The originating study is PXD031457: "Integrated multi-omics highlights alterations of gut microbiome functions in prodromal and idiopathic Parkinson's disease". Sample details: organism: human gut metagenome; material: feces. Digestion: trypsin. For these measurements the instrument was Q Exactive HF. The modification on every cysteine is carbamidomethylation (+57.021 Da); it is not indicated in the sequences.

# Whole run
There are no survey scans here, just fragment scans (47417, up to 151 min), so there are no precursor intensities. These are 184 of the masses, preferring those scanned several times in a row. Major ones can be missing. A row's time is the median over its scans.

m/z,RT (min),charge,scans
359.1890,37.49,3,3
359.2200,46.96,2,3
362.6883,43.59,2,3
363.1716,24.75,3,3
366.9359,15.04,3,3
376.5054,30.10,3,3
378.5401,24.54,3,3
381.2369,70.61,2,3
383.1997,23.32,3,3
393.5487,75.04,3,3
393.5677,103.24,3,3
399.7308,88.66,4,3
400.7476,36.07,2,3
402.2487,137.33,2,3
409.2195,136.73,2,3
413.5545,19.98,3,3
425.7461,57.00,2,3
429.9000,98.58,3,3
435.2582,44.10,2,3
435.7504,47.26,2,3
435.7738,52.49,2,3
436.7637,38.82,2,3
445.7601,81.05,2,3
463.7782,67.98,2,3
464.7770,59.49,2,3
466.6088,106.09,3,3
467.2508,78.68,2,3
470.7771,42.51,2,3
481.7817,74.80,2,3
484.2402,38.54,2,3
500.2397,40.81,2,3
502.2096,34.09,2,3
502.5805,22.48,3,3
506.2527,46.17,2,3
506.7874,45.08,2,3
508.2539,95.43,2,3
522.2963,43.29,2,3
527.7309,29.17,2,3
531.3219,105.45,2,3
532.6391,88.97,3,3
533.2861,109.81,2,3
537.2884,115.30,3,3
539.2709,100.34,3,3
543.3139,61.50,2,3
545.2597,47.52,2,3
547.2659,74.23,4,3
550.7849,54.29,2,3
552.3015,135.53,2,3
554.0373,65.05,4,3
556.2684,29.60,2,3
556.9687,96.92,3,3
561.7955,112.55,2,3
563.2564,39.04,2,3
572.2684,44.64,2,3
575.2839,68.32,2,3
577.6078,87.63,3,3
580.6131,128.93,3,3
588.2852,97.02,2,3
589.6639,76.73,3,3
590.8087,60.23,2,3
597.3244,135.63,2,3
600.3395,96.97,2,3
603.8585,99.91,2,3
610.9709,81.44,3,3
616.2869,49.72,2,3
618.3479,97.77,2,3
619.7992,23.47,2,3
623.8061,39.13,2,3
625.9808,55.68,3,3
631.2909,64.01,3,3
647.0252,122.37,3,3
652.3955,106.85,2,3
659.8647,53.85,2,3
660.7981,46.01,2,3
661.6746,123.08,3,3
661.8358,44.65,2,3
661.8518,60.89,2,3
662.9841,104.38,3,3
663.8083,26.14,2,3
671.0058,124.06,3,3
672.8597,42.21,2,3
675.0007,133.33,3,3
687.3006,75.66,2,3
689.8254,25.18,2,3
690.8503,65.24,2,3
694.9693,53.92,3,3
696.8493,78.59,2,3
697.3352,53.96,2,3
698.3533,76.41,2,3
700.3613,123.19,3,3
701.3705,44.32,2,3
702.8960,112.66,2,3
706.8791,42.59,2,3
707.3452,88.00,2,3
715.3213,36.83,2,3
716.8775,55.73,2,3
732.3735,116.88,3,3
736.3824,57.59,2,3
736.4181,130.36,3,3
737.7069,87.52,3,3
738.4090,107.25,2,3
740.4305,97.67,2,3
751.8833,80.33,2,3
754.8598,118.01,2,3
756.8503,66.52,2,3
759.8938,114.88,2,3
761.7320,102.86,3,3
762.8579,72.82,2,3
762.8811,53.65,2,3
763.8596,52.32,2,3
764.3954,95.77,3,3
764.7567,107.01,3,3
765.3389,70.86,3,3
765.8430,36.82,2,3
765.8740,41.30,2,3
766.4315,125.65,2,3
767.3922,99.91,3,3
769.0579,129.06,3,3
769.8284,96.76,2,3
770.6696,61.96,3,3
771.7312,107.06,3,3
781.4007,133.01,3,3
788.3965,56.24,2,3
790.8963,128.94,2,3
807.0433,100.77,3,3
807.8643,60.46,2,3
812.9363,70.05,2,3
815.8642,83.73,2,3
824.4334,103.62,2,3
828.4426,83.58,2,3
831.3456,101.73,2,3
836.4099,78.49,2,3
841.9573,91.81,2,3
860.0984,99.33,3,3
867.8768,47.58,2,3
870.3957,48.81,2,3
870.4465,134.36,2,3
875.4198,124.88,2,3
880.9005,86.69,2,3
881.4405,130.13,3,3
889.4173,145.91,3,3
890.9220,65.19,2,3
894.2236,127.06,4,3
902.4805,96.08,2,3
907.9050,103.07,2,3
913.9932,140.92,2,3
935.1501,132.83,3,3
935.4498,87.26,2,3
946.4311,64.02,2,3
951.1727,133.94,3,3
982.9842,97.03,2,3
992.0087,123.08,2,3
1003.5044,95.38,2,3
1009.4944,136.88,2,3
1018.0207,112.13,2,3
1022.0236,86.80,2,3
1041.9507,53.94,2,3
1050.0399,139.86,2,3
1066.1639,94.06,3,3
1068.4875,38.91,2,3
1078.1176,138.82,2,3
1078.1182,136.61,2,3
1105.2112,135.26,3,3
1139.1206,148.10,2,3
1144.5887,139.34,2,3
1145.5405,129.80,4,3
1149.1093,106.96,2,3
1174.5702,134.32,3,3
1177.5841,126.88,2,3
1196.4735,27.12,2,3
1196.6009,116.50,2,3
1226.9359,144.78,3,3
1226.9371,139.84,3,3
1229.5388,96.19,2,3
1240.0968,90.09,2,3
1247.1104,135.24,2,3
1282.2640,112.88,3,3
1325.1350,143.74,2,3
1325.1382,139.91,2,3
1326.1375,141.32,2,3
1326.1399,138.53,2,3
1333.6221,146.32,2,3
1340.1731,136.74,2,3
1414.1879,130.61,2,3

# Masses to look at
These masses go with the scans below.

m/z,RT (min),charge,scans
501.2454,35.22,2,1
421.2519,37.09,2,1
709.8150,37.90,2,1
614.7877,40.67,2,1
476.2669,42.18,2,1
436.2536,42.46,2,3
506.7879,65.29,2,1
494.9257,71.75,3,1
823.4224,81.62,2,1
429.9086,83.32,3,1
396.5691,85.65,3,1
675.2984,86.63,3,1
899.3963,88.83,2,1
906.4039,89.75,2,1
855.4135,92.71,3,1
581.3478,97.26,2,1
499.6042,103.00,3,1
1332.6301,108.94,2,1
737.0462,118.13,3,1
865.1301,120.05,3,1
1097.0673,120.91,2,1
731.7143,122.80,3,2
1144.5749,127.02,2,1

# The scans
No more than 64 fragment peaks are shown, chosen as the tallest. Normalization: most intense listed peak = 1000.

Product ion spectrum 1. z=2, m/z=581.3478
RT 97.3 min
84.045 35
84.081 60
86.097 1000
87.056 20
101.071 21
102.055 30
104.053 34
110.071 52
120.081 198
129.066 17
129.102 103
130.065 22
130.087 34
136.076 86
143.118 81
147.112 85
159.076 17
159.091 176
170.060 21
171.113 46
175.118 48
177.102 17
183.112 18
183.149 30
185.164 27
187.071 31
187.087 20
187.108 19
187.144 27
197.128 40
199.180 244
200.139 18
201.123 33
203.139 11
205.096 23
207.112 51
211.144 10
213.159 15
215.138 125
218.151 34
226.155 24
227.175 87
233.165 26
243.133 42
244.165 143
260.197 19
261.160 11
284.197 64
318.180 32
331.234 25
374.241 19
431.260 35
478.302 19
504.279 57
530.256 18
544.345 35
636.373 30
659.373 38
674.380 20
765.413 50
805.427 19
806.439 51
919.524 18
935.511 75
Marked peaks: y1 +K at 147.112, y2 +A at 218.151, y3 +L at 331.234, y4 +F at 478.302, y6 +GT at 636.373, y7 +E at 765.413, y9 +GI at 935.511, b2 +LL at 227.175, b3 +G at 284.197, y1-H2O at 129.102, y1-NH3 at 130.087, y2-H2O at 200.139, y2-NH3 at 201.123, a2 at 199.180, int. LG-CO at 143.118, int. GT at 159.076, int. LG at 171.113, int. EG at 187.071, int. IE-CO at 215.138, int. FL-CO at 233.165, int. IE at 243.133, int. FL at 261.160, immonium E-H2O at 84.045, immonium K-NH3 at 84.081, immonium L/I at 86.097, immonium E at 102.055, immonium F at 120.081
Candidate: LLGIEGTFLAK
Match probability: 0.99
Other possibilities: none

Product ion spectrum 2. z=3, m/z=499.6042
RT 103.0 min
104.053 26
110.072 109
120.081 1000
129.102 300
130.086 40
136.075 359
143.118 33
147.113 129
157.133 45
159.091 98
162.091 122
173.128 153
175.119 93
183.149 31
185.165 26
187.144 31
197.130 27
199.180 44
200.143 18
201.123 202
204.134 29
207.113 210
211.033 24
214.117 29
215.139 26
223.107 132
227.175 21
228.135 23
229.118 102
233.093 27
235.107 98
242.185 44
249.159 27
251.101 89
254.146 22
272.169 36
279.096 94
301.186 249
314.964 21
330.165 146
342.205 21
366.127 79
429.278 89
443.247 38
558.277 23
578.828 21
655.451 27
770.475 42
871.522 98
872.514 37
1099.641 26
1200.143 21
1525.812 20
Marked peaks: y1 +K at 147.113, y2 +G at 204.134, y3 +P at 301.186, y4 +K at 429.278, y6 +LL at 655.451, y7 +D at 770.475, y8 +T at 871.522, y10 +DI at 1099.641, b2 +FS at 235.107, y1-H2O at 129.102, y1-NH3 at 130.086, a2 at 207.113, int. IT-CO at 187.144, int. IT-H2O at 197.130, int. LL-CO at 199.180, int. DI-CO at 201.123, int. IT at 215.139, int. SY-CO at 223.107, int. LL at 227.175, int. DI at 229.118, int. SY-H2O at 233.093, int. LK at 242.185, int. SY at 251.101, int. YD at 279.096, int. DIT at 330.165, int. DLL at 342.205, int. SYD at 366.127, int. ITDL at 443.247, immonium F at 120.081, immonium Y at 136.075
Candidate: FSYDITDLLKPGK
Match probability: 0.99
Other possibilities: none

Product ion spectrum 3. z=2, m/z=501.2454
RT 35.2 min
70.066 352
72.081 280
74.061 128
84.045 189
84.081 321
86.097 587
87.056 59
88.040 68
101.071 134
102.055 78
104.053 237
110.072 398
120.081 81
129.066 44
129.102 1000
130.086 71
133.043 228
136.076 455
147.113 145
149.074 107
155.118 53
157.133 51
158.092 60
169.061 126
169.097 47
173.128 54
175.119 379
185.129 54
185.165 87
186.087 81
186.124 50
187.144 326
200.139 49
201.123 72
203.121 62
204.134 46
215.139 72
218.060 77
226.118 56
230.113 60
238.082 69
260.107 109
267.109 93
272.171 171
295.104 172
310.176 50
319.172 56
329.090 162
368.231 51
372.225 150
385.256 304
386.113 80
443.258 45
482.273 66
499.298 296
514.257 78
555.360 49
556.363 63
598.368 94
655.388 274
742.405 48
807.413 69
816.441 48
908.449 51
Marked peaks: y1 +R at 175.119, y3 +PL at 385.256, y4 +N at 499.298, y5 +V at 598.368, y6 +G at 655.388, y1-NH3 at 158.092, y3-NH3 at 368.231, y4-NH3 at 482.273, b2-H2O at 169.061, b3-H2O at 329.090, b4-H2O at 386.113, a1 at 102.055, immonium P at 70.066, immonium V at 72.081, immonium E-H2O at 84.045, immonium L/I at 86.097, immonium N at 87.056, immonium C(cam) at 133.043
Candidate: EGCGVNPLR
Match probability: 0.99
Other possibilities: none

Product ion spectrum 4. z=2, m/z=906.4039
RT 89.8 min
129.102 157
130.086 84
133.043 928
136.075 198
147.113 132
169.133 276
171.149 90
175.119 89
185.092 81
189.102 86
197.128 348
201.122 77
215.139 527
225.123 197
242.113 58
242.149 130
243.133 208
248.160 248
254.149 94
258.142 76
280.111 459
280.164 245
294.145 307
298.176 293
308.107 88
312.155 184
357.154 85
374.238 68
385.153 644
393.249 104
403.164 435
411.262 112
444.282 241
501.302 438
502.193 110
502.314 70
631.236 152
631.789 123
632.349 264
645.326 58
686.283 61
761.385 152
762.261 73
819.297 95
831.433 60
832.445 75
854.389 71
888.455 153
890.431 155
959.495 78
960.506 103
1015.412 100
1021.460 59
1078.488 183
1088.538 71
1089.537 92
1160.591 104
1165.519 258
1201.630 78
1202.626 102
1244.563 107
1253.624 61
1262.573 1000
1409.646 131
Marked peaks: no assignments
Candidate: no reliable match

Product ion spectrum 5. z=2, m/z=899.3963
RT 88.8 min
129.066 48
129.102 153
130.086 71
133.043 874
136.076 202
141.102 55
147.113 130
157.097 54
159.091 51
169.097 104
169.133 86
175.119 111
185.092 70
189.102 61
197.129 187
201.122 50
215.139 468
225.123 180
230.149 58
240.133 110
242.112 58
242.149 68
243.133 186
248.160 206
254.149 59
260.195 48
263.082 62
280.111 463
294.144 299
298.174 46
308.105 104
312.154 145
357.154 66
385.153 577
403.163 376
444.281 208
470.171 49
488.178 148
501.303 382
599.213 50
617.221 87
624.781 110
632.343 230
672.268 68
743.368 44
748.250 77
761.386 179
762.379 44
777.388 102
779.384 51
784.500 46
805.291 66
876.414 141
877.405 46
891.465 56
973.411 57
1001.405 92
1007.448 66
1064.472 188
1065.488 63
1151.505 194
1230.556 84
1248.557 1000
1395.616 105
Marked peaks: y1 +K at 147.113, y2 +T at 248.160, y4 +PV at 444.281, y5 +G at 501.303, y6 +M at 632.343, y7 +E at 761.386, y8 +D at 876.414, y9 +M at 1007.448, y10 +G at 1064.472, y11 +S at 1151.505, y12 +P at 1248.557, y12++ at 624.781, y13 +F at 1395.616, b2 +EI at 243.133, b3 +C at 403.163, y1-H2O at 129.102, y1-NH3 at 130.086, y2-H2O at 230.149, y7-H2O at 743.368, y12-H2O at 1230.556, b2-H2O at 225.123, b3-H2O at 385.153, a2 at 215.139, int. PS-CO at 157.097, int. PV-CO at 169.133, int. PS at 185.092, int. PV at 197.129, int. VT at 201.122, int. PSG at 242.112, int. GPV at 254.149, int. CF-CO at 280.111, int. PVT at 298.174, int. CF at 308.105, int. PSGMD at 488.178, int. PSGMDE at 617.221, immonium C(cam) at 133.043
Candidate: EICFPSGMDEMGPVTK
Match probability: 0.99
Other possibilities: none

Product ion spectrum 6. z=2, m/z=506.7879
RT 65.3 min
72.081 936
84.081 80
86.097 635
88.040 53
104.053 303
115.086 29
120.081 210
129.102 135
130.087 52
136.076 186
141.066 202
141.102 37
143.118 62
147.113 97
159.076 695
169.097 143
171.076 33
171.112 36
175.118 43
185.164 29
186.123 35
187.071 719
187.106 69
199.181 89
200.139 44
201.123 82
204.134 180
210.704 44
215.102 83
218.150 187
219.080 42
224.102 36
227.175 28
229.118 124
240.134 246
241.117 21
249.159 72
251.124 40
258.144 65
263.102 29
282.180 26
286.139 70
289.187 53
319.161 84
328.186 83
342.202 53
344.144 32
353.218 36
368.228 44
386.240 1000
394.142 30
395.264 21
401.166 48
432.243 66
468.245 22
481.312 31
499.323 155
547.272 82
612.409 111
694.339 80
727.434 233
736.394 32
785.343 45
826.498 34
Marked peaks: y1 +K at 147.113, y2 +A at 218.150, y3 +A at 289.187, y4 +P at 386.240, y5 +L at 499.323, y6 +L at 612.409, y7 +D at 727.434, y8 +V at 826.498, b2 +DA at 187.071, b3 +V at 286.139, b4 +D at 401.166, y1-H2O at 129.102, y1-NH3 at 130.087, y2-H2O at 200.139, y2-NH3 at 201.123, y4-H2O at 368.228, a1 at 88.040, a2 at 159.076, a3 at 258.144, int. PA-CO at 141.102, int. AV-CO at 143.118, int. PA at 169.097, int. AV at 171.112, int. VD-CO at 187.106, int. LL-CO at 199.181, int. VD at 215.102, int. LL at 227.175, int. DL at 229.118, int. PAA at 240.134, int. LPA at 282.180, int. VDL at 328.186, int. DLL at 342.202, int. LPAA at 353.218, int. LLPA at 395.264, immonium V at 72.081, immonium K-NH3 at 84.081, immonium L/I at 86.097
Candidate: DAVDLLPAAK
Match probability: 0.99
Other possibilities: none

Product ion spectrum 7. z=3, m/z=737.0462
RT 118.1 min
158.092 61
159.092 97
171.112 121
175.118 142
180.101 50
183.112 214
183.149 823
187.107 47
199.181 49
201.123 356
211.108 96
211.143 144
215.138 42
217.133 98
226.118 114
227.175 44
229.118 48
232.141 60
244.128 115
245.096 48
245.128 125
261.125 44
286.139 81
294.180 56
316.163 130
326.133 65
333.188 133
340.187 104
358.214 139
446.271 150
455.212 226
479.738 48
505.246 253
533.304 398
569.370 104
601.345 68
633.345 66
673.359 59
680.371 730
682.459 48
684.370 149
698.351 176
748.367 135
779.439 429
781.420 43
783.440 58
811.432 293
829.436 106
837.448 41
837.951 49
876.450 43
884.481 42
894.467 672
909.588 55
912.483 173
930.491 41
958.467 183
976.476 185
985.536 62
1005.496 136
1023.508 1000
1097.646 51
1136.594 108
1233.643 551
Marked peaks: y1 +R at 175.118, y2 +G at 232.141, y3 +T at 333.188, y4 +I at 446.271, y5 +S at 533.304, y6 +F at 680.371, y7 +V at 779.439, y8 +D at 894.467, y9 +E at 1023.508, y10 +I at 1136.594, y11 +P at 1233.643, b2 +EV at 229.118, b7 at 829.436, b8 +M(ox) at 976.476, y1-NH3 at 158.092, y3-NH3 at 316.163, y8-H2O at 876.450, y9-H2O at 1005.496, b2-H2O at 211.108, b3-H2O at 326.133, b4-NH3 at 455.212, b6-H2O at 698.351, b7-H2O at 811.432, b8-CH4SO at 912.483, b8-H2O at 958.467, b8-H2O++ at 479.738, a2 at 201.123, int. PI-CO at 183.149, int. PI at 211.143, int. IT at 215.138, int. PF-CO at 217.133, int. DK at 244.128, int. M(ox)P at 245.096, int. PF at 245.128, int. LM(ox) at 261.125, int. PIE at 340.187, int. PFL at 358.214, int. PFLM(ox) at 505.246
Candidate: EVDKPFLM(ox)PIEDVFSITGR
Match probability: 0.99
Other possibilities: none

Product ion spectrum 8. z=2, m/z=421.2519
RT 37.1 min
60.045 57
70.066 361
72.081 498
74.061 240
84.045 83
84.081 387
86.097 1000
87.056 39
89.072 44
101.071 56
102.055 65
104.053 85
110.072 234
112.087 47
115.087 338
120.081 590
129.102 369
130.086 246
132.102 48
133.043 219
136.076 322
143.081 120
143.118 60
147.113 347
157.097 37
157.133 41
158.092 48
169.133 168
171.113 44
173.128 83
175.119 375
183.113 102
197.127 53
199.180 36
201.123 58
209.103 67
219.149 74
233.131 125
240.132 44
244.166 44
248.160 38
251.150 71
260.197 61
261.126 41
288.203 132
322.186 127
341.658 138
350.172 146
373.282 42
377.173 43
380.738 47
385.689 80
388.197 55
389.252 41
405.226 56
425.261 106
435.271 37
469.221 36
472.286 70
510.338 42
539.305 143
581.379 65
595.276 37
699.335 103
Marked peaks: no assignments
Candidate: unassigned

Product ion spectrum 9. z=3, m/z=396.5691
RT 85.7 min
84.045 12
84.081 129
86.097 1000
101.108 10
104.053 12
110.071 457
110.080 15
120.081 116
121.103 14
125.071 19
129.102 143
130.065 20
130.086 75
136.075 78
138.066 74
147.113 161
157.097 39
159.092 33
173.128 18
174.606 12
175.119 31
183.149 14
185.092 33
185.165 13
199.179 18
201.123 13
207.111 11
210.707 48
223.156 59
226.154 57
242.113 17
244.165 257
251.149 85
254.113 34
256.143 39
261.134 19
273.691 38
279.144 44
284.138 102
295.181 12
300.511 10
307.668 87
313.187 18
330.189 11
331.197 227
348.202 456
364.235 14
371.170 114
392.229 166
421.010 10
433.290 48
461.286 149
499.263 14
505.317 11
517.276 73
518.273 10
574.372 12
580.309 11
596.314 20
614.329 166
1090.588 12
Marked peaks: y1 +K at 147.113, y2 +P at 244.165, y3 +S at 331.197, y4 +W at 517.276, y5 +P at 614.329, y5++ at 307.668, b3 +PLH at 348.202, b3++ at 174.606, b4 +I at 461.286, b5 +L at 574.372, y1-H2O at 129.102, y1-NH3 at 130.086, y2-H2O at 226.154, y3-H2O at 313.187, y3-H2O++ at 157.097, y4-H2O at 499.263, y5-H2O at 596.314, b3-H2O at 330.189, a2 at 183.149, a4 at 433.290, int. SP at 185.092, int. LH-CO at 223.156, int. LH at 251.149, int. PW-CO at 256.143, int. PW at 284.138, int. LHI at 364.235, int. PWS at 371.170, immonium K-NH3 at 84.081, immonium L/I at 86.097, immonium K at 101.108, immonium H at 110.071, immonium W at 159.092
Candidate: PLHILPWSPK
Match probability: 0.99
Other possibilities: none

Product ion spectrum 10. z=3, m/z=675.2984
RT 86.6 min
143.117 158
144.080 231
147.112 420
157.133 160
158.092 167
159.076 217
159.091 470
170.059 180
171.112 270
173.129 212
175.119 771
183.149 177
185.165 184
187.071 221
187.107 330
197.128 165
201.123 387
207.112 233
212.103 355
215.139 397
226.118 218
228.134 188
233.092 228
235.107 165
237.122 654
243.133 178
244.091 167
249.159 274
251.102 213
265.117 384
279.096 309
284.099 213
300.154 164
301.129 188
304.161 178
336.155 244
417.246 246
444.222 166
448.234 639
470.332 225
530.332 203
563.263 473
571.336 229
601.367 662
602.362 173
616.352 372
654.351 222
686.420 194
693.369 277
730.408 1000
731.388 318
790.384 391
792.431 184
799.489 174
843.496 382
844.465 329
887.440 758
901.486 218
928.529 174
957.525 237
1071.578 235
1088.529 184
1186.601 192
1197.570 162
Marked peaks: y1 +R at 175.119, y4 +AMA at 448.234, y5 +D at 563.263, y7 +NL at 790.384, y8 +P at 887.440, y8++ at 444.222, b2 +WN at 301.129, y1-NH3 at 158.092, b2-NH3 at 284.099, int. LDA at 300.154, immonium W at 159.091
Candidate: WNYDQDVDTPNLDAMAR
Match probability: 0.90
Other possibilities: none
Likely interfering peptide: YDNNLEALIER, charge 2, m/z 675.34; its peaks: b2 at 279.096, y2 at 304.161, y3 at 417.246, y4 at 530.332, y5 at 601.367, y6 at 730.408, y7 at 843.496, y9 at 1071.578, y10 at 1186.601

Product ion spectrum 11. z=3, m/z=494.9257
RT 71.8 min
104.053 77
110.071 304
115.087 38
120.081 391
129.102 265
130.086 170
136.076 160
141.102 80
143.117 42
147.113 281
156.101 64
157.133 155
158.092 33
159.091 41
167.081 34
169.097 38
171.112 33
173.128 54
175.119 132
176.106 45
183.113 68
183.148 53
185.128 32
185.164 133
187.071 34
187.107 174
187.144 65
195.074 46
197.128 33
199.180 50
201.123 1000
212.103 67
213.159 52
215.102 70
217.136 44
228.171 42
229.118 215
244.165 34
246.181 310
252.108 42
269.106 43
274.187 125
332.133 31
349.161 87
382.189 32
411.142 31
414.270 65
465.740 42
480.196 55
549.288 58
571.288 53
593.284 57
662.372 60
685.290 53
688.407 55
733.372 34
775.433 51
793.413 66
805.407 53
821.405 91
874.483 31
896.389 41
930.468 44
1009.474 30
Marked peaks: y1 +K at 147.113, y2 +V at 246.181, y5 +STD at 549.288, y6 +I at 662.372, y7 +M at 793.413, y8 +H at 930.468, y8++ at 465.740, y10++ +PN at 571.288, b2 +DI at 229.118, b7 at 821.405, y1-H2O at 129.102, y1-NH3 at 130.086, y2-H2O at 228.171, a2 at 201.123, int. DV-CO at 187.107, int. PN at 212.103, int. DV at 215.102, int. NH at 252.108, int. HM at 269.106, int. PNH at 349.161, int. HMI at 382.189, int. PNHMI at 593.284, immonium M at 104.053, immonium H at 110.071
Candidate: DILPNHMISTDVK
Match probability: 0.99
Other possibilities: none

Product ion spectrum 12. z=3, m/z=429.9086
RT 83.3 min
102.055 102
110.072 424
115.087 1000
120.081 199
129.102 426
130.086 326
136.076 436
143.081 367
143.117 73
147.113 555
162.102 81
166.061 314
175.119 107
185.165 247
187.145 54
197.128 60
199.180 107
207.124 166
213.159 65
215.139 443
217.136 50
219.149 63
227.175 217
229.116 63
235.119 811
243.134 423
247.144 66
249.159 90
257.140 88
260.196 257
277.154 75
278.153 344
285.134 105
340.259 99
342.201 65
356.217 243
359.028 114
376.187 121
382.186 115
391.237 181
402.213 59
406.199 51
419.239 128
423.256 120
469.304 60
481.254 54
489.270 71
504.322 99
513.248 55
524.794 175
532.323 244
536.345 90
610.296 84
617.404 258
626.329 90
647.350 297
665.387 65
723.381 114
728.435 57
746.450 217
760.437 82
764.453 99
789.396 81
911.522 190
Marked peaks: y1 +K at 147.113, y2 +L at 260.196, y3 +Y at 423.256, y4 +L at 536.345, y5 +E at 665.387, y6 +V at 764.453, y7 +F at 911.522, y8++ +H at 524.794, b2 +AA at 143.081, y1-H2O at 129.102, y1-NH3 at 130.086, y6-H2O at 746.450, a2 at 115.087, int. VEL at 342.201, int. FVE at 376.187, int. PHF at 382.186, int. ELY at 406.199, int. PHFV at 481.254, int. FVEL at 489.270, int. HFVE at 513.248, int. PHFVE at 610.296, int. PHFVEL at 723.381, immonium E at 102.055, immonium H at 110.072, immonium F at 120.081, immonium Y at 136.076
Candidate: AAPHFVELYLK
Match probability: 0.99
Other possibilities: none

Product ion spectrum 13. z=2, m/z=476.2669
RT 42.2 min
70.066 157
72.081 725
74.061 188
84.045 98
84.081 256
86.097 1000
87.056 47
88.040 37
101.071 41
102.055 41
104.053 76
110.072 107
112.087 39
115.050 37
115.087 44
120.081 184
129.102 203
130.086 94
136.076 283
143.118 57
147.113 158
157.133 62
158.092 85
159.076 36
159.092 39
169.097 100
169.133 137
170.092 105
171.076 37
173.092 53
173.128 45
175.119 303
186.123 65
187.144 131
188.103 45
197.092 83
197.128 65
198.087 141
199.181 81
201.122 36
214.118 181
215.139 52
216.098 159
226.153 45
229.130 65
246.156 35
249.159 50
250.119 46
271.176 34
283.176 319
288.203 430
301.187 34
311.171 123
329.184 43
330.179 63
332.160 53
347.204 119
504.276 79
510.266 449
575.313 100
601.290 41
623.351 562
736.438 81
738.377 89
Marked peaks: y1 +R at 175.119, y2 +A at 246.156, y3 +T at 347.204, y4 +Y at 510.266, y5 +L at 623.351, y6 +I at 736.438, b2 +GG at 115.050, b3 +T at 216.098, b4 +I at 329.184, y1-NH3 at 158.092, y2-NH3 at 229.130, y3-NH3 at 330.179, b3-H2O at 198.087, b4-H2O at 311.171, a2 at 87.056, a3 at 188.103, a4 at 301.187, int. GT at 159.076, int. TA at 173.092, int. TI-CO at 187.144, int. TI-H2O at 197.128, int. TI at 215.139, immonium T at 74.061, immonium L/I at 86.097, immonium R-NH3 at 112.087, immonium Y at 136.076
Candidate: GGTILYTAR
Match probability: 0.99
Other possibilities: none

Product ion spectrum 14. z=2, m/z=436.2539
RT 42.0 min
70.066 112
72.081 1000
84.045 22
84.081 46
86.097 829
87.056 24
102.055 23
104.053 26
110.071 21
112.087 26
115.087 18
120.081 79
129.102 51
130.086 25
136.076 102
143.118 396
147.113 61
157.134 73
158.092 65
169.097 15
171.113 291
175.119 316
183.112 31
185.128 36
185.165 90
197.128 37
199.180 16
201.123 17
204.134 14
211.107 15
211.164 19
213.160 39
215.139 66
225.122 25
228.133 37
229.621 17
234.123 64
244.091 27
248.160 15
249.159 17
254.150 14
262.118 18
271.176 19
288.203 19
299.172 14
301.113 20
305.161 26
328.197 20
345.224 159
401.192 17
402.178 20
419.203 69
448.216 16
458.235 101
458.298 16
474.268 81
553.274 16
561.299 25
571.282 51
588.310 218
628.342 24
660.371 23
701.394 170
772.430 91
Marked peaks: y1 +R at 175.119, y2 +L at 288.203, y3 +G at 345.224, y4 +E at 474.268, y5 +N at 588.310, y6 +L at 701.394, y7 +A at 772.430, b2 +VA at 171.113, y1-NH3 at 158.092, y2-NH3 at 271.176, y3-NH3 at 328.197, y5-NH3 at 571.282, a2 at 143.118, int. AL-CO at 157.134, int. AL at 185.128, int. LN at 228.133, int. NE at 244.091, int. ALN at 299.172, int. NEG at 301.113, immonium V at 72.081, immonium E-H2O at 84.045, immonium L/I at 86.097, immonium N at 87.056, immonium E at 102.055, immonium R-NH3 at 112.087
Candidate: VALNEGLR
Match probability: 0.99
Other possibilities: none

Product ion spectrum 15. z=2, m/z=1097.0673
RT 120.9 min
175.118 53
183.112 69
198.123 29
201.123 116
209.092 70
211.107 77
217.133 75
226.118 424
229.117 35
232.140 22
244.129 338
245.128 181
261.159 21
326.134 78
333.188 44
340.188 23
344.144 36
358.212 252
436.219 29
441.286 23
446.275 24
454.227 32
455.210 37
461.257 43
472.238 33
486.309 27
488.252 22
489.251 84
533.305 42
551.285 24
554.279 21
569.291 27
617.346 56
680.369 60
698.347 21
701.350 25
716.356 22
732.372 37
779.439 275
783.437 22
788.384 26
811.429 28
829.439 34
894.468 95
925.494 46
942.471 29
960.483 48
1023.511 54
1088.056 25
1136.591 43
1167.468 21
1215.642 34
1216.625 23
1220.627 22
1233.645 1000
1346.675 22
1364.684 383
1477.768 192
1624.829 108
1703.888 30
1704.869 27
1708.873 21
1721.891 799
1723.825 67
Relative to scan 7, the neutral mass is about 16.00 Da lighter. Recurring here: that scan's y4, y5, y6, y7, y8, y9, y10 and y11. Moved by the same mass: that scan's b8 to 960.483.
Marked peaks: y1 +R at 175.118, y2 +G at 232.140, y3 +T at 333.188, y4 +I at 446.275, y5 +S at 533.305, y6 +F at 680.369, y7 +V at 779.439, y8 +D at 894.468, y9 +E at 1023.511, y10 +I at 1136.591, y11 +P at 1233.645, y12 +M at 1364.684, y13 +L at 1477.768, y14 +F at 1624.829, y15 +P at 1721.891, y16++ +K at 925.494, b2 +EV at 229.117, b3 +D at 344.144, b4 +K at 472.238, b5 +P at 569.291, b6 +F at 716.356, b7 +L at 829.439, b8 +M at 960.483, y11-H2O at 1215.642, y11-NH3 at 1216.625, y12-H2O at 1346.675, y15-H2O at 1703.888, y15-NH3 at 1704.869, b2-H2O at 211.107, b3-H2O at 326.134, b4-H2O at 454.227, b4-NH3 at 455.210, b5-H2O at 551.285, b6-H2O at 698.347, b7-H2O at 811.429, b8-H2O at 942.471, a2 at 201.123, prec-H2O++ at 1088.056, int. PF-CO at 217.133, int. DK at 244.129, int. PF at 245.128, int. FL at 261.159, int. PIE at 340.188, int. PFL at 358.212, int. KPFL at 486.309, int. DKPF at 488.252, int. PFLM at 489.251, int. PIEDV at 554.279, int. PIEDVF at 701.350
Candidate: EVDKPFLMPIEDVFSITGR
Match probability: 0.99
Other possibilities: none

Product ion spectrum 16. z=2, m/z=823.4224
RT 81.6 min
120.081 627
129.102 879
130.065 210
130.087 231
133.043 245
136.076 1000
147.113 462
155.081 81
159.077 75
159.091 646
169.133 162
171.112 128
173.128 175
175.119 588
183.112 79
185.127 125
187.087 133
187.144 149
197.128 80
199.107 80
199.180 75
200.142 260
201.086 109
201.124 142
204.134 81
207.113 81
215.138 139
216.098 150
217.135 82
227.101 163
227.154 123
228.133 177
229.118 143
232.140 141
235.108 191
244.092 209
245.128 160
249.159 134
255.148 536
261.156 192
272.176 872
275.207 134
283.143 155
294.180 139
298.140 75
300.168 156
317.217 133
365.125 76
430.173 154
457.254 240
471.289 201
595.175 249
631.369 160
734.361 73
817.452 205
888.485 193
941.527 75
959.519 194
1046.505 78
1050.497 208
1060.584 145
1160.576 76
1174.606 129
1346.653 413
Marked peaks: y1 +K at 147.113, y2 +K at 275.207, y5 +DQL at 631.369, y6 +W at 817.452, y7 +A at 888.485, y8 +A at 959.519, y9 +T at 1060.584, y10 +N at 1174.606, y12 +GD at 1346.653, b2 +WL at 300.168, y1-H2O at 129.102, y1-NH3 at 130.087, y8-H2O at 941.527, a2 at 272.176, immonium W at 159.091
Candidate: WLGDNTAAWDQLKK
Match probability: 0.99
Other possibilities: none

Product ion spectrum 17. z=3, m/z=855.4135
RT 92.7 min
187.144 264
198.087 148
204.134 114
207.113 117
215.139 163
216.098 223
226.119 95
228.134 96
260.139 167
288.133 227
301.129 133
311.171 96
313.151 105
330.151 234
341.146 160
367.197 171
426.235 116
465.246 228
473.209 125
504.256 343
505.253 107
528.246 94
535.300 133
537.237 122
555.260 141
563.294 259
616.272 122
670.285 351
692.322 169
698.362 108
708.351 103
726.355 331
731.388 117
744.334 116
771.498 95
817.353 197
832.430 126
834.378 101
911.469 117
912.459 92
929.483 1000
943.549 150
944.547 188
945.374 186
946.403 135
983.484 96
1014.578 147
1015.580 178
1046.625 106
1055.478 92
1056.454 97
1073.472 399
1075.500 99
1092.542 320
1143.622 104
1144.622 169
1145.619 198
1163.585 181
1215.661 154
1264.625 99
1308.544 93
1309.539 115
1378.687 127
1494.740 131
Marked peaks: y2 +GK at 204.134, y3 +Y at 367.197, y4 +H at 504.256, y6 +NL at 731.388, y7 +T at 832.430, y8 +P at 929.483, y8++ at 465.246, y9 +Y at 1092.542, y10 +A at 1163.585, y11 +T at 1264.625, y12 +N at 1378.687, b3 +MPT at 330.151, b5 +PQ at 555.260, b6 +D at 670.285, b7 +F at 817.353, b9 +QQ at 1073.472, y8-H2O at 911.469, y8-NH3 at 912.459, b9-NH3 at 1056.454, int. NT-H2O at 198.087, int. NT at 216.098, int. PQ at 226.119, int. LN at 228.134, int. HY at 301.129, int. PTN at 313.151, int. PQD at 341.146, int. PTNL at 426.235, int. PTNLH at 563.294, int. PQDFQ at 616.272, int. PTNLHY at 726.355, int. PQDFQQ at 744.334
Candidate: MPTPQDFQQLNTAYPTNLHYGK
Match probability: 0.95
Other possibilities: none

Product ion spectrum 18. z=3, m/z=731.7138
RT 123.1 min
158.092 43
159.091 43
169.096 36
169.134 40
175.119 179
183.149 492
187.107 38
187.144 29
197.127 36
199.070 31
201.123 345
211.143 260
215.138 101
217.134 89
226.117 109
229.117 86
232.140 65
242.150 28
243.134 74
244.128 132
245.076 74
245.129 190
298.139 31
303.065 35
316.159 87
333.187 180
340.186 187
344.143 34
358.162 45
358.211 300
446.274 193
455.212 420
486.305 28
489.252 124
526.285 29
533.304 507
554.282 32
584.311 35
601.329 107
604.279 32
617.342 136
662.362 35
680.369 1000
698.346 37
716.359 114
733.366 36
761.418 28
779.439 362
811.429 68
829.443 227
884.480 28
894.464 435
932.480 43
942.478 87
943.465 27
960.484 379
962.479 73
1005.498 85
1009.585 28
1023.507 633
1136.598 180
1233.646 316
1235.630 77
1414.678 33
Same neutral mass as scan 15, in a different charge state, but 2 min later. The peaks in common include scan 15's y4, y5, y6, y7, y8, y9, y10 and y11.
Marked peaks: y1 +R at 175.119, y2 +G at 232.140, y3 +T at 333.187, y4 +I at 446.274, y5 +S at 533.304, y6 +F at 680.369, y7 +V at 779.439, y8 +D at 894.464, y9 +E at 1023.507, y10 +I at 1136.598, y11 +P at 1233.646, b2 +EV at 229.117, b3 +D at 344.143, b6 +KPF at 716.359, b7 +L at 829.443, b8 +M at 960.484, b12 at 1414.678, y1-NH3 at 158.092, y3-NH3 at 316.159, y6-H2O at 662.362, y9-H2O at 1005.498, b4-NH3 at 455.212, b6-H2O at 698.346, b7-H2O at 811.429, b8-H2O at 942.478, b8-NH3 at 943.465, a2 at 201.123, int. PI-CO at 183.149, int. IT-CO at 187.144, int. IT-H2O at 197.127, int. PI at 211.143, int. IT at 215.138, int. PF-CO at 217.134, int. IE at 243.134, int. DK at 244.128, int. ED at 245.076, int. PF at 245.129, int. PIE at 340.186, int. IED at 358.162, int. PFL at 358.211, int. KPFL at 486.305, int. PFLM at 489.252, int. PIEDV at 554.282
Candidate: EVDKPFLMPIEDVFSITGR
Match probability: 0.99
Other possibilities: none

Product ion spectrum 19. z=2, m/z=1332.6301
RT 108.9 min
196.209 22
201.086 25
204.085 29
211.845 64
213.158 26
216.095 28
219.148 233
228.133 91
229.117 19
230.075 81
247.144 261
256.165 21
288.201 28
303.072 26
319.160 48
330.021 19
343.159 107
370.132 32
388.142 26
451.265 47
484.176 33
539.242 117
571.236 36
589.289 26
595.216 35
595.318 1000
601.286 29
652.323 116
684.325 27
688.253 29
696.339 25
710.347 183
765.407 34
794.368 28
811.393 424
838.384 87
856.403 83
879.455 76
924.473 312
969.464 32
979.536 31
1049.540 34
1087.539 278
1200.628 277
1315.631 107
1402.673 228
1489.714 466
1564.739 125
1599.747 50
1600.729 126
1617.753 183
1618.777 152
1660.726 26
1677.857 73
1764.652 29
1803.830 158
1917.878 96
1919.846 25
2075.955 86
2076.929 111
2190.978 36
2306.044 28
Marked peaks: y2 +IR at 288.201, y3 +Y at 451.265, y5 +GS at 595.318, y6 +D at 710.347, y7 +T at 811.393, y8 +I at 924.473, y9 +Y at 1087.539, y10 +L at 1200.628, y11 +D at 1315.631, y12 +S at 1402.673, y13 +S at 1489.714, y14 +Q at 1617.753, y15 +W at 1803.830, y16 +N at 1917.878, y18 +GT at 2075.955, y19 +D at 2190.978, b2 +FV at 247.144, b5 +IND at 589.289, y7-NH3 at 794.368, y14-H2O at 1599.747, y14-NH3 at 1600.729, a2 at 219.148, int. VI at 213.158, int. TN at 216.095, int. IN at 228.133, int. DL at 229.117, int. ND at 230.075, int. IND at 343.159, int. NDGT at 388.142
Candidate: FVINDGTNWQSSDLYITDGSYIR
Match probability: 0.99
Other possibilities: none

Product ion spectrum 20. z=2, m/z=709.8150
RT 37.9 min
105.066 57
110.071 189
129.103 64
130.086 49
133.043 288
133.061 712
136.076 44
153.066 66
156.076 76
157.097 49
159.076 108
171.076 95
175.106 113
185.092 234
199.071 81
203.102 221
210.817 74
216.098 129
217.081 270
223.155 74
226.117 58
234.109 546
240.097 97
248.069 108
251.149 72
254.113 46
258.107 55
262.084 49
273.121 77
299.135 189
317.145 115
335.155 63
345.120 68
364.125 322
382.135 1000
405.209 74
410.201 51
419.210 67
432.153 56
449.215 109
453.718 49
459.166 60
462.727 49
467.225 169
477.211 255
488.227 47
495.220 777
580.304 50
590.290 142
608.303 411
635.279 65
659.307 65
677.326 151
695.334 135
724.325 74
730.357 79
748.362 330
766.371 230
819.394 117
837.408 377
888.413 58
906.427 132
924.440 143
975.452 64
Marked peaks: y1 +N at 133.061, y2 +T at 234.109, y3 +T at 335.155, b3 +EDH at 382.135, b4 +I at 495.220, b5 +I at 608.303, b6 +S at 695.334, b7 +A at 766.371, b8 +A at 837.408, b8++ at 419.210, b9 +S at 924.440, b9++ at 462.727, y2-H2O at 216.098, y3-H2O at 317.145, b3-H2O at 364.125, b4-H2O at 477.211, b5-H2O at 590.290, b6-H2O at 677.326, b7-H2O at 748.362, b8-H2O at 819.394, b8-H2O++ at 410.201, b9-H2O at 906.427, b9-H2O++ at 453.718, a2 at 217.081, a4 at 467.225, a5 at 580.304, int. SA at 159.076, int. TT-CO at 175.106, int. TT-H2O at 185.092, int. TT at 203.102, int. HI-CO at 223.155, int. SC at 248.069, int. HI at 251.149, int. CT at 262.084, immonium H at 110.071, immonium C(cam) at 133.043
Candidate: EDHIISAASCTTN
Match probability: 0.99
Other possibilities: none

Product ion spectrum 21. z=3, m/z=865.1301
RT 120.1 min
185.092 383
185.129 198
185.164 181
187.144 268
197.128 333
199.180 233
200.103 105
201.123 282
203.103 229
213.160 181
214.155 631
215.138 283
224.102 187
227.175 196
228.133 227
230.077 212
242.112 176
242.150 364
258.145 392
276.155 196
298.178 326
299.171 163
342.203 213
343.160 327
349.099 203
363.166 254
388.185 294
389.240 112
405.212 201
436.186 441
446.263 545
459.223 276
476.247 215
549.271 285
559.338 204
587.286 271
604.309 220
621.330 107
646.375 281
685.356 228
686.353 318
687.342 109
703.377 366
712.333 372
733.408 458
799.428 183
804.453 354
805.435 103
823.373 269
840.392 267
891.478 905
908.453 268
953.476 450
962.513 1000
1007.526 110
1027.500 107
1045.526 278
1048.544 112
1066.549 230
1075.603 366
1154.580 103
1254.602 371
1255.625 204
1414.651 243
Marked peaks: y2 +EK at 276.155, y3 +L at 389.240, y4 +G at 446.263, y5 +L at 559.338, y6 +S at 646.375, y7 +S at 733.408, y8 +A at 804.453, y9 +S at 891.478, y10 +A at 962.513, y11 +L at 1075.603, b2 +QI at 242.150, b3 +Y at 405.212, b4 +A at 476.247, b5 +Q at 604.309, b6 +V at 703.377, b9 +IND at 1045.526, y2-H2O at 258.145, b3-NH3 at 388.185, b4-NH3 at 459.223, b5-NH3 at 587.286, b6-H2O at 685.356, b6-NH3 at 686.353, b7-NH3 at 799.428, a2 at 214.155, int. TT-H2O at 185.092, int. LA at 185.129, int. VI-CO at 185.164, int. LT-CO at 187.144, int. LT-H2O at 197.128, int. AQ at 200.103, int. SL at 201.123, int. TT at 203.103, int. VI at 213.160, int. LT at 215.138, int. QV at 228.133, int. ND at 230.077, int. AQV at 299.171, int. IND at 343.160, int. YAQ at 363.166
Candidate: QIYAQVINDLTGTTLASASSLGLEK
Match probability: 0.99
Other possibilities: none

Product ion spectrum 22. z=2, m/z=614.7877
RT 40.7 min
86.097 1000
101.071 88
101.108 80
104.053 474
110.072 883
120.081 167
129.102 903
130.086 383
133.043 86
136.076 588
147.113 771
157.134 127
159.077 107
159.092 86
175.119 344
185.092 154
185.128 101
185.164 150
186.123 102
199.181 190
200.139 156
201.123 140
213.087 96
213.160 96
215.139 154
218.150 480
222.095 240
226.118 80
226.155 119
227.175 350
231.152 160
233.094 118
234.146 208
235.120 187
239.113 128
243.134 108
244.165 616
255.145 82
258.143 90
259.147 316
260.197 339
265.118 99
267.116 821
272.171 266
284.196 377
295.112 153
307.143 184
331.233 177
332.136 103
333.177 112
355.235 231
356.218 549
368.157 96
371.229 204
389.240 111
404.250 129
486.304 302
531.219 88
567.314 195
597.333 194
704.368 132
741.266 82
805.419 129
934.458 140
Marked peaks: y1 +K at 147.113, y2 +S at 234.146, y4 +GL at 404.250, y5 +Y at 567.314, y6 +H at 704.368, y7 +T at 805.419, y8 +E at 934.458, b2 +MY at 295.112, y1-H2O at 129.102, y1-NH3 at 130.086, a2 at 267.116, int. GLS at 258.143, int. ETH at 368.157, int. YETH at 531.219, immonium L/I at 86.097, immonium K at 101.108, immonium M at 104.053, immonium H at 110.072, immonium Y at 136.076
Candidate: MYETHYGLSK
Match probability: 0.99
Other possibilities: none

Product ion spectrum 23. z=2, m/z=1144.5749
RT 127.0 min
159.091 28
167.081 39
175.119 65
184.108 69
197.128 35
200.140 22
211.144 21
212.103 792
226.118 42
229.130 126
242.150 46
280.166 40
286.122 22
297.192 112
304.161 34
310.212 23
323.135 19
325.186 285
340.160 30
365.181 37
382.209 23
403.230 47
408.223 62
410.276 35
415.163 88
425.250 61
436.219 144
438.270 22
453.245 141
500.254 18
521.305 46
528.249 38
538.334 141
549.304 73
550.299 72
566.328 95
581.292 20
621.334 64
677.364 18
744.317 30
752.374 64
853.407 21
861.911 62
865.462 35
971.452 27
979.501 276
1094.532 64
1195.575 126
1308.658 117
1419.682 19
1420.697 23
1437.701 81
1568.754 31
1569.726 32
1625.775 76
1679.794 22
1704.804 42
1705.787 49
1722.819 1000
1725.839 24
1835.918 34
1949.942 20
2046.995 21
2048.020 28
Marked peaks: y1 +R at 175.119, y2 +E at 304.161, y3 +V at 403.230, y4 +F at 550.299, y5 +A at 621.334, y6 +M at 752.374, y7 +L at 865.462, y8 +N at 979.501, y9 +D at 1094.532, y10 +T at 1195.575, y11 +L at 1308.658, y12 +E at 1437.701, y13 +M at 1568.754, y14 +G at 1625.775, y15 +P at 1722.819, y15++ at 861.911, y17 +NI at 1949.942, y18 +P at 2046.995, b3 +GAL at 242.150, b5 +PN at 453.245, b6 +I at 566.328, y12-H2O at 1419.682, y15-H2O at 1704.804, y15-NH3 at 1705.787, y15-NH3++ at 853.407, b5-NH3 at 436.219, b6-NH3 at 549.304, a5 at 425.250, a6 at 538.334, int. PN-CO at 184.108, int. LP at 211.144, int. PN at 212.103, int. PGM at 286.122, int. LPN at 325.186, int. NIPG at 382.209, int. PGME at 415.163, int. LPNI at 438.270, int. PGMEL at 528.249, y12-H2O 13C at 1420.697
Candidate: GALPNIPGMELTDNLMAFVER
Match probability: 0.99
Other possibilities: none

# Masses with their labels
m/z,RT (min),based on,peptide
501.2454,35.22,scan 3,EGCGVNPLR
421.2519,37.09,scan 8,unknown
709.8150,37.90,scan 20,EDHIISAASCTTN
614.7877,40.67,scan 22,MYETHYGLSK
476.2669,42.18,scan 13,GGTILYTAR
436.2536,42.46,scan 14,VALNEGLR
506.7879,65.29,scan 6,DAVDLLPAAK
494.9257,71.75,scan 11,DILPNHMISTDVK
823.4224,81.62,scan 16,WLGDNTAAWDQLKK
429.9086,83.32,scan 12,AAPHFVELYLK
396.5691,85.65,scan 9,PLHILPWSPK
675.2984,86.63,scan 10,WNYDQDVDTPNLDAMAR
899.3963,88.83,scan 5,EICFPSGMDEMGPVTK
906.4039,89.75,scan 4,unknown
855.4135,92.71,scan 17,MPTPQDFQQLNTAYPTNLHYGK
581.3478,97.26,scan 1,LLGIEGTFLAK
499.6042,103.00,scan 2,FSYDITDLLKPGK
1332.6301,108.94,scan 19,FVINDGTNWQSSDLYITDGSYIR
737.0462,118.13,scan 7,EVDKPFLM(ox)PIEDVFSITGR
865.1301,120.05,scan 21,QIYAQVINDLTGTTLASASSLGLEK
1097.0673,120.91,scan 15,EVDKPFLMPIEDVFSITGR
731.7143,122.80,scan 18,EVDKPFLMPIEDVFSITGR
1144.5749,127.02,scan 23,GALPNIPGMELTDNLMAFVER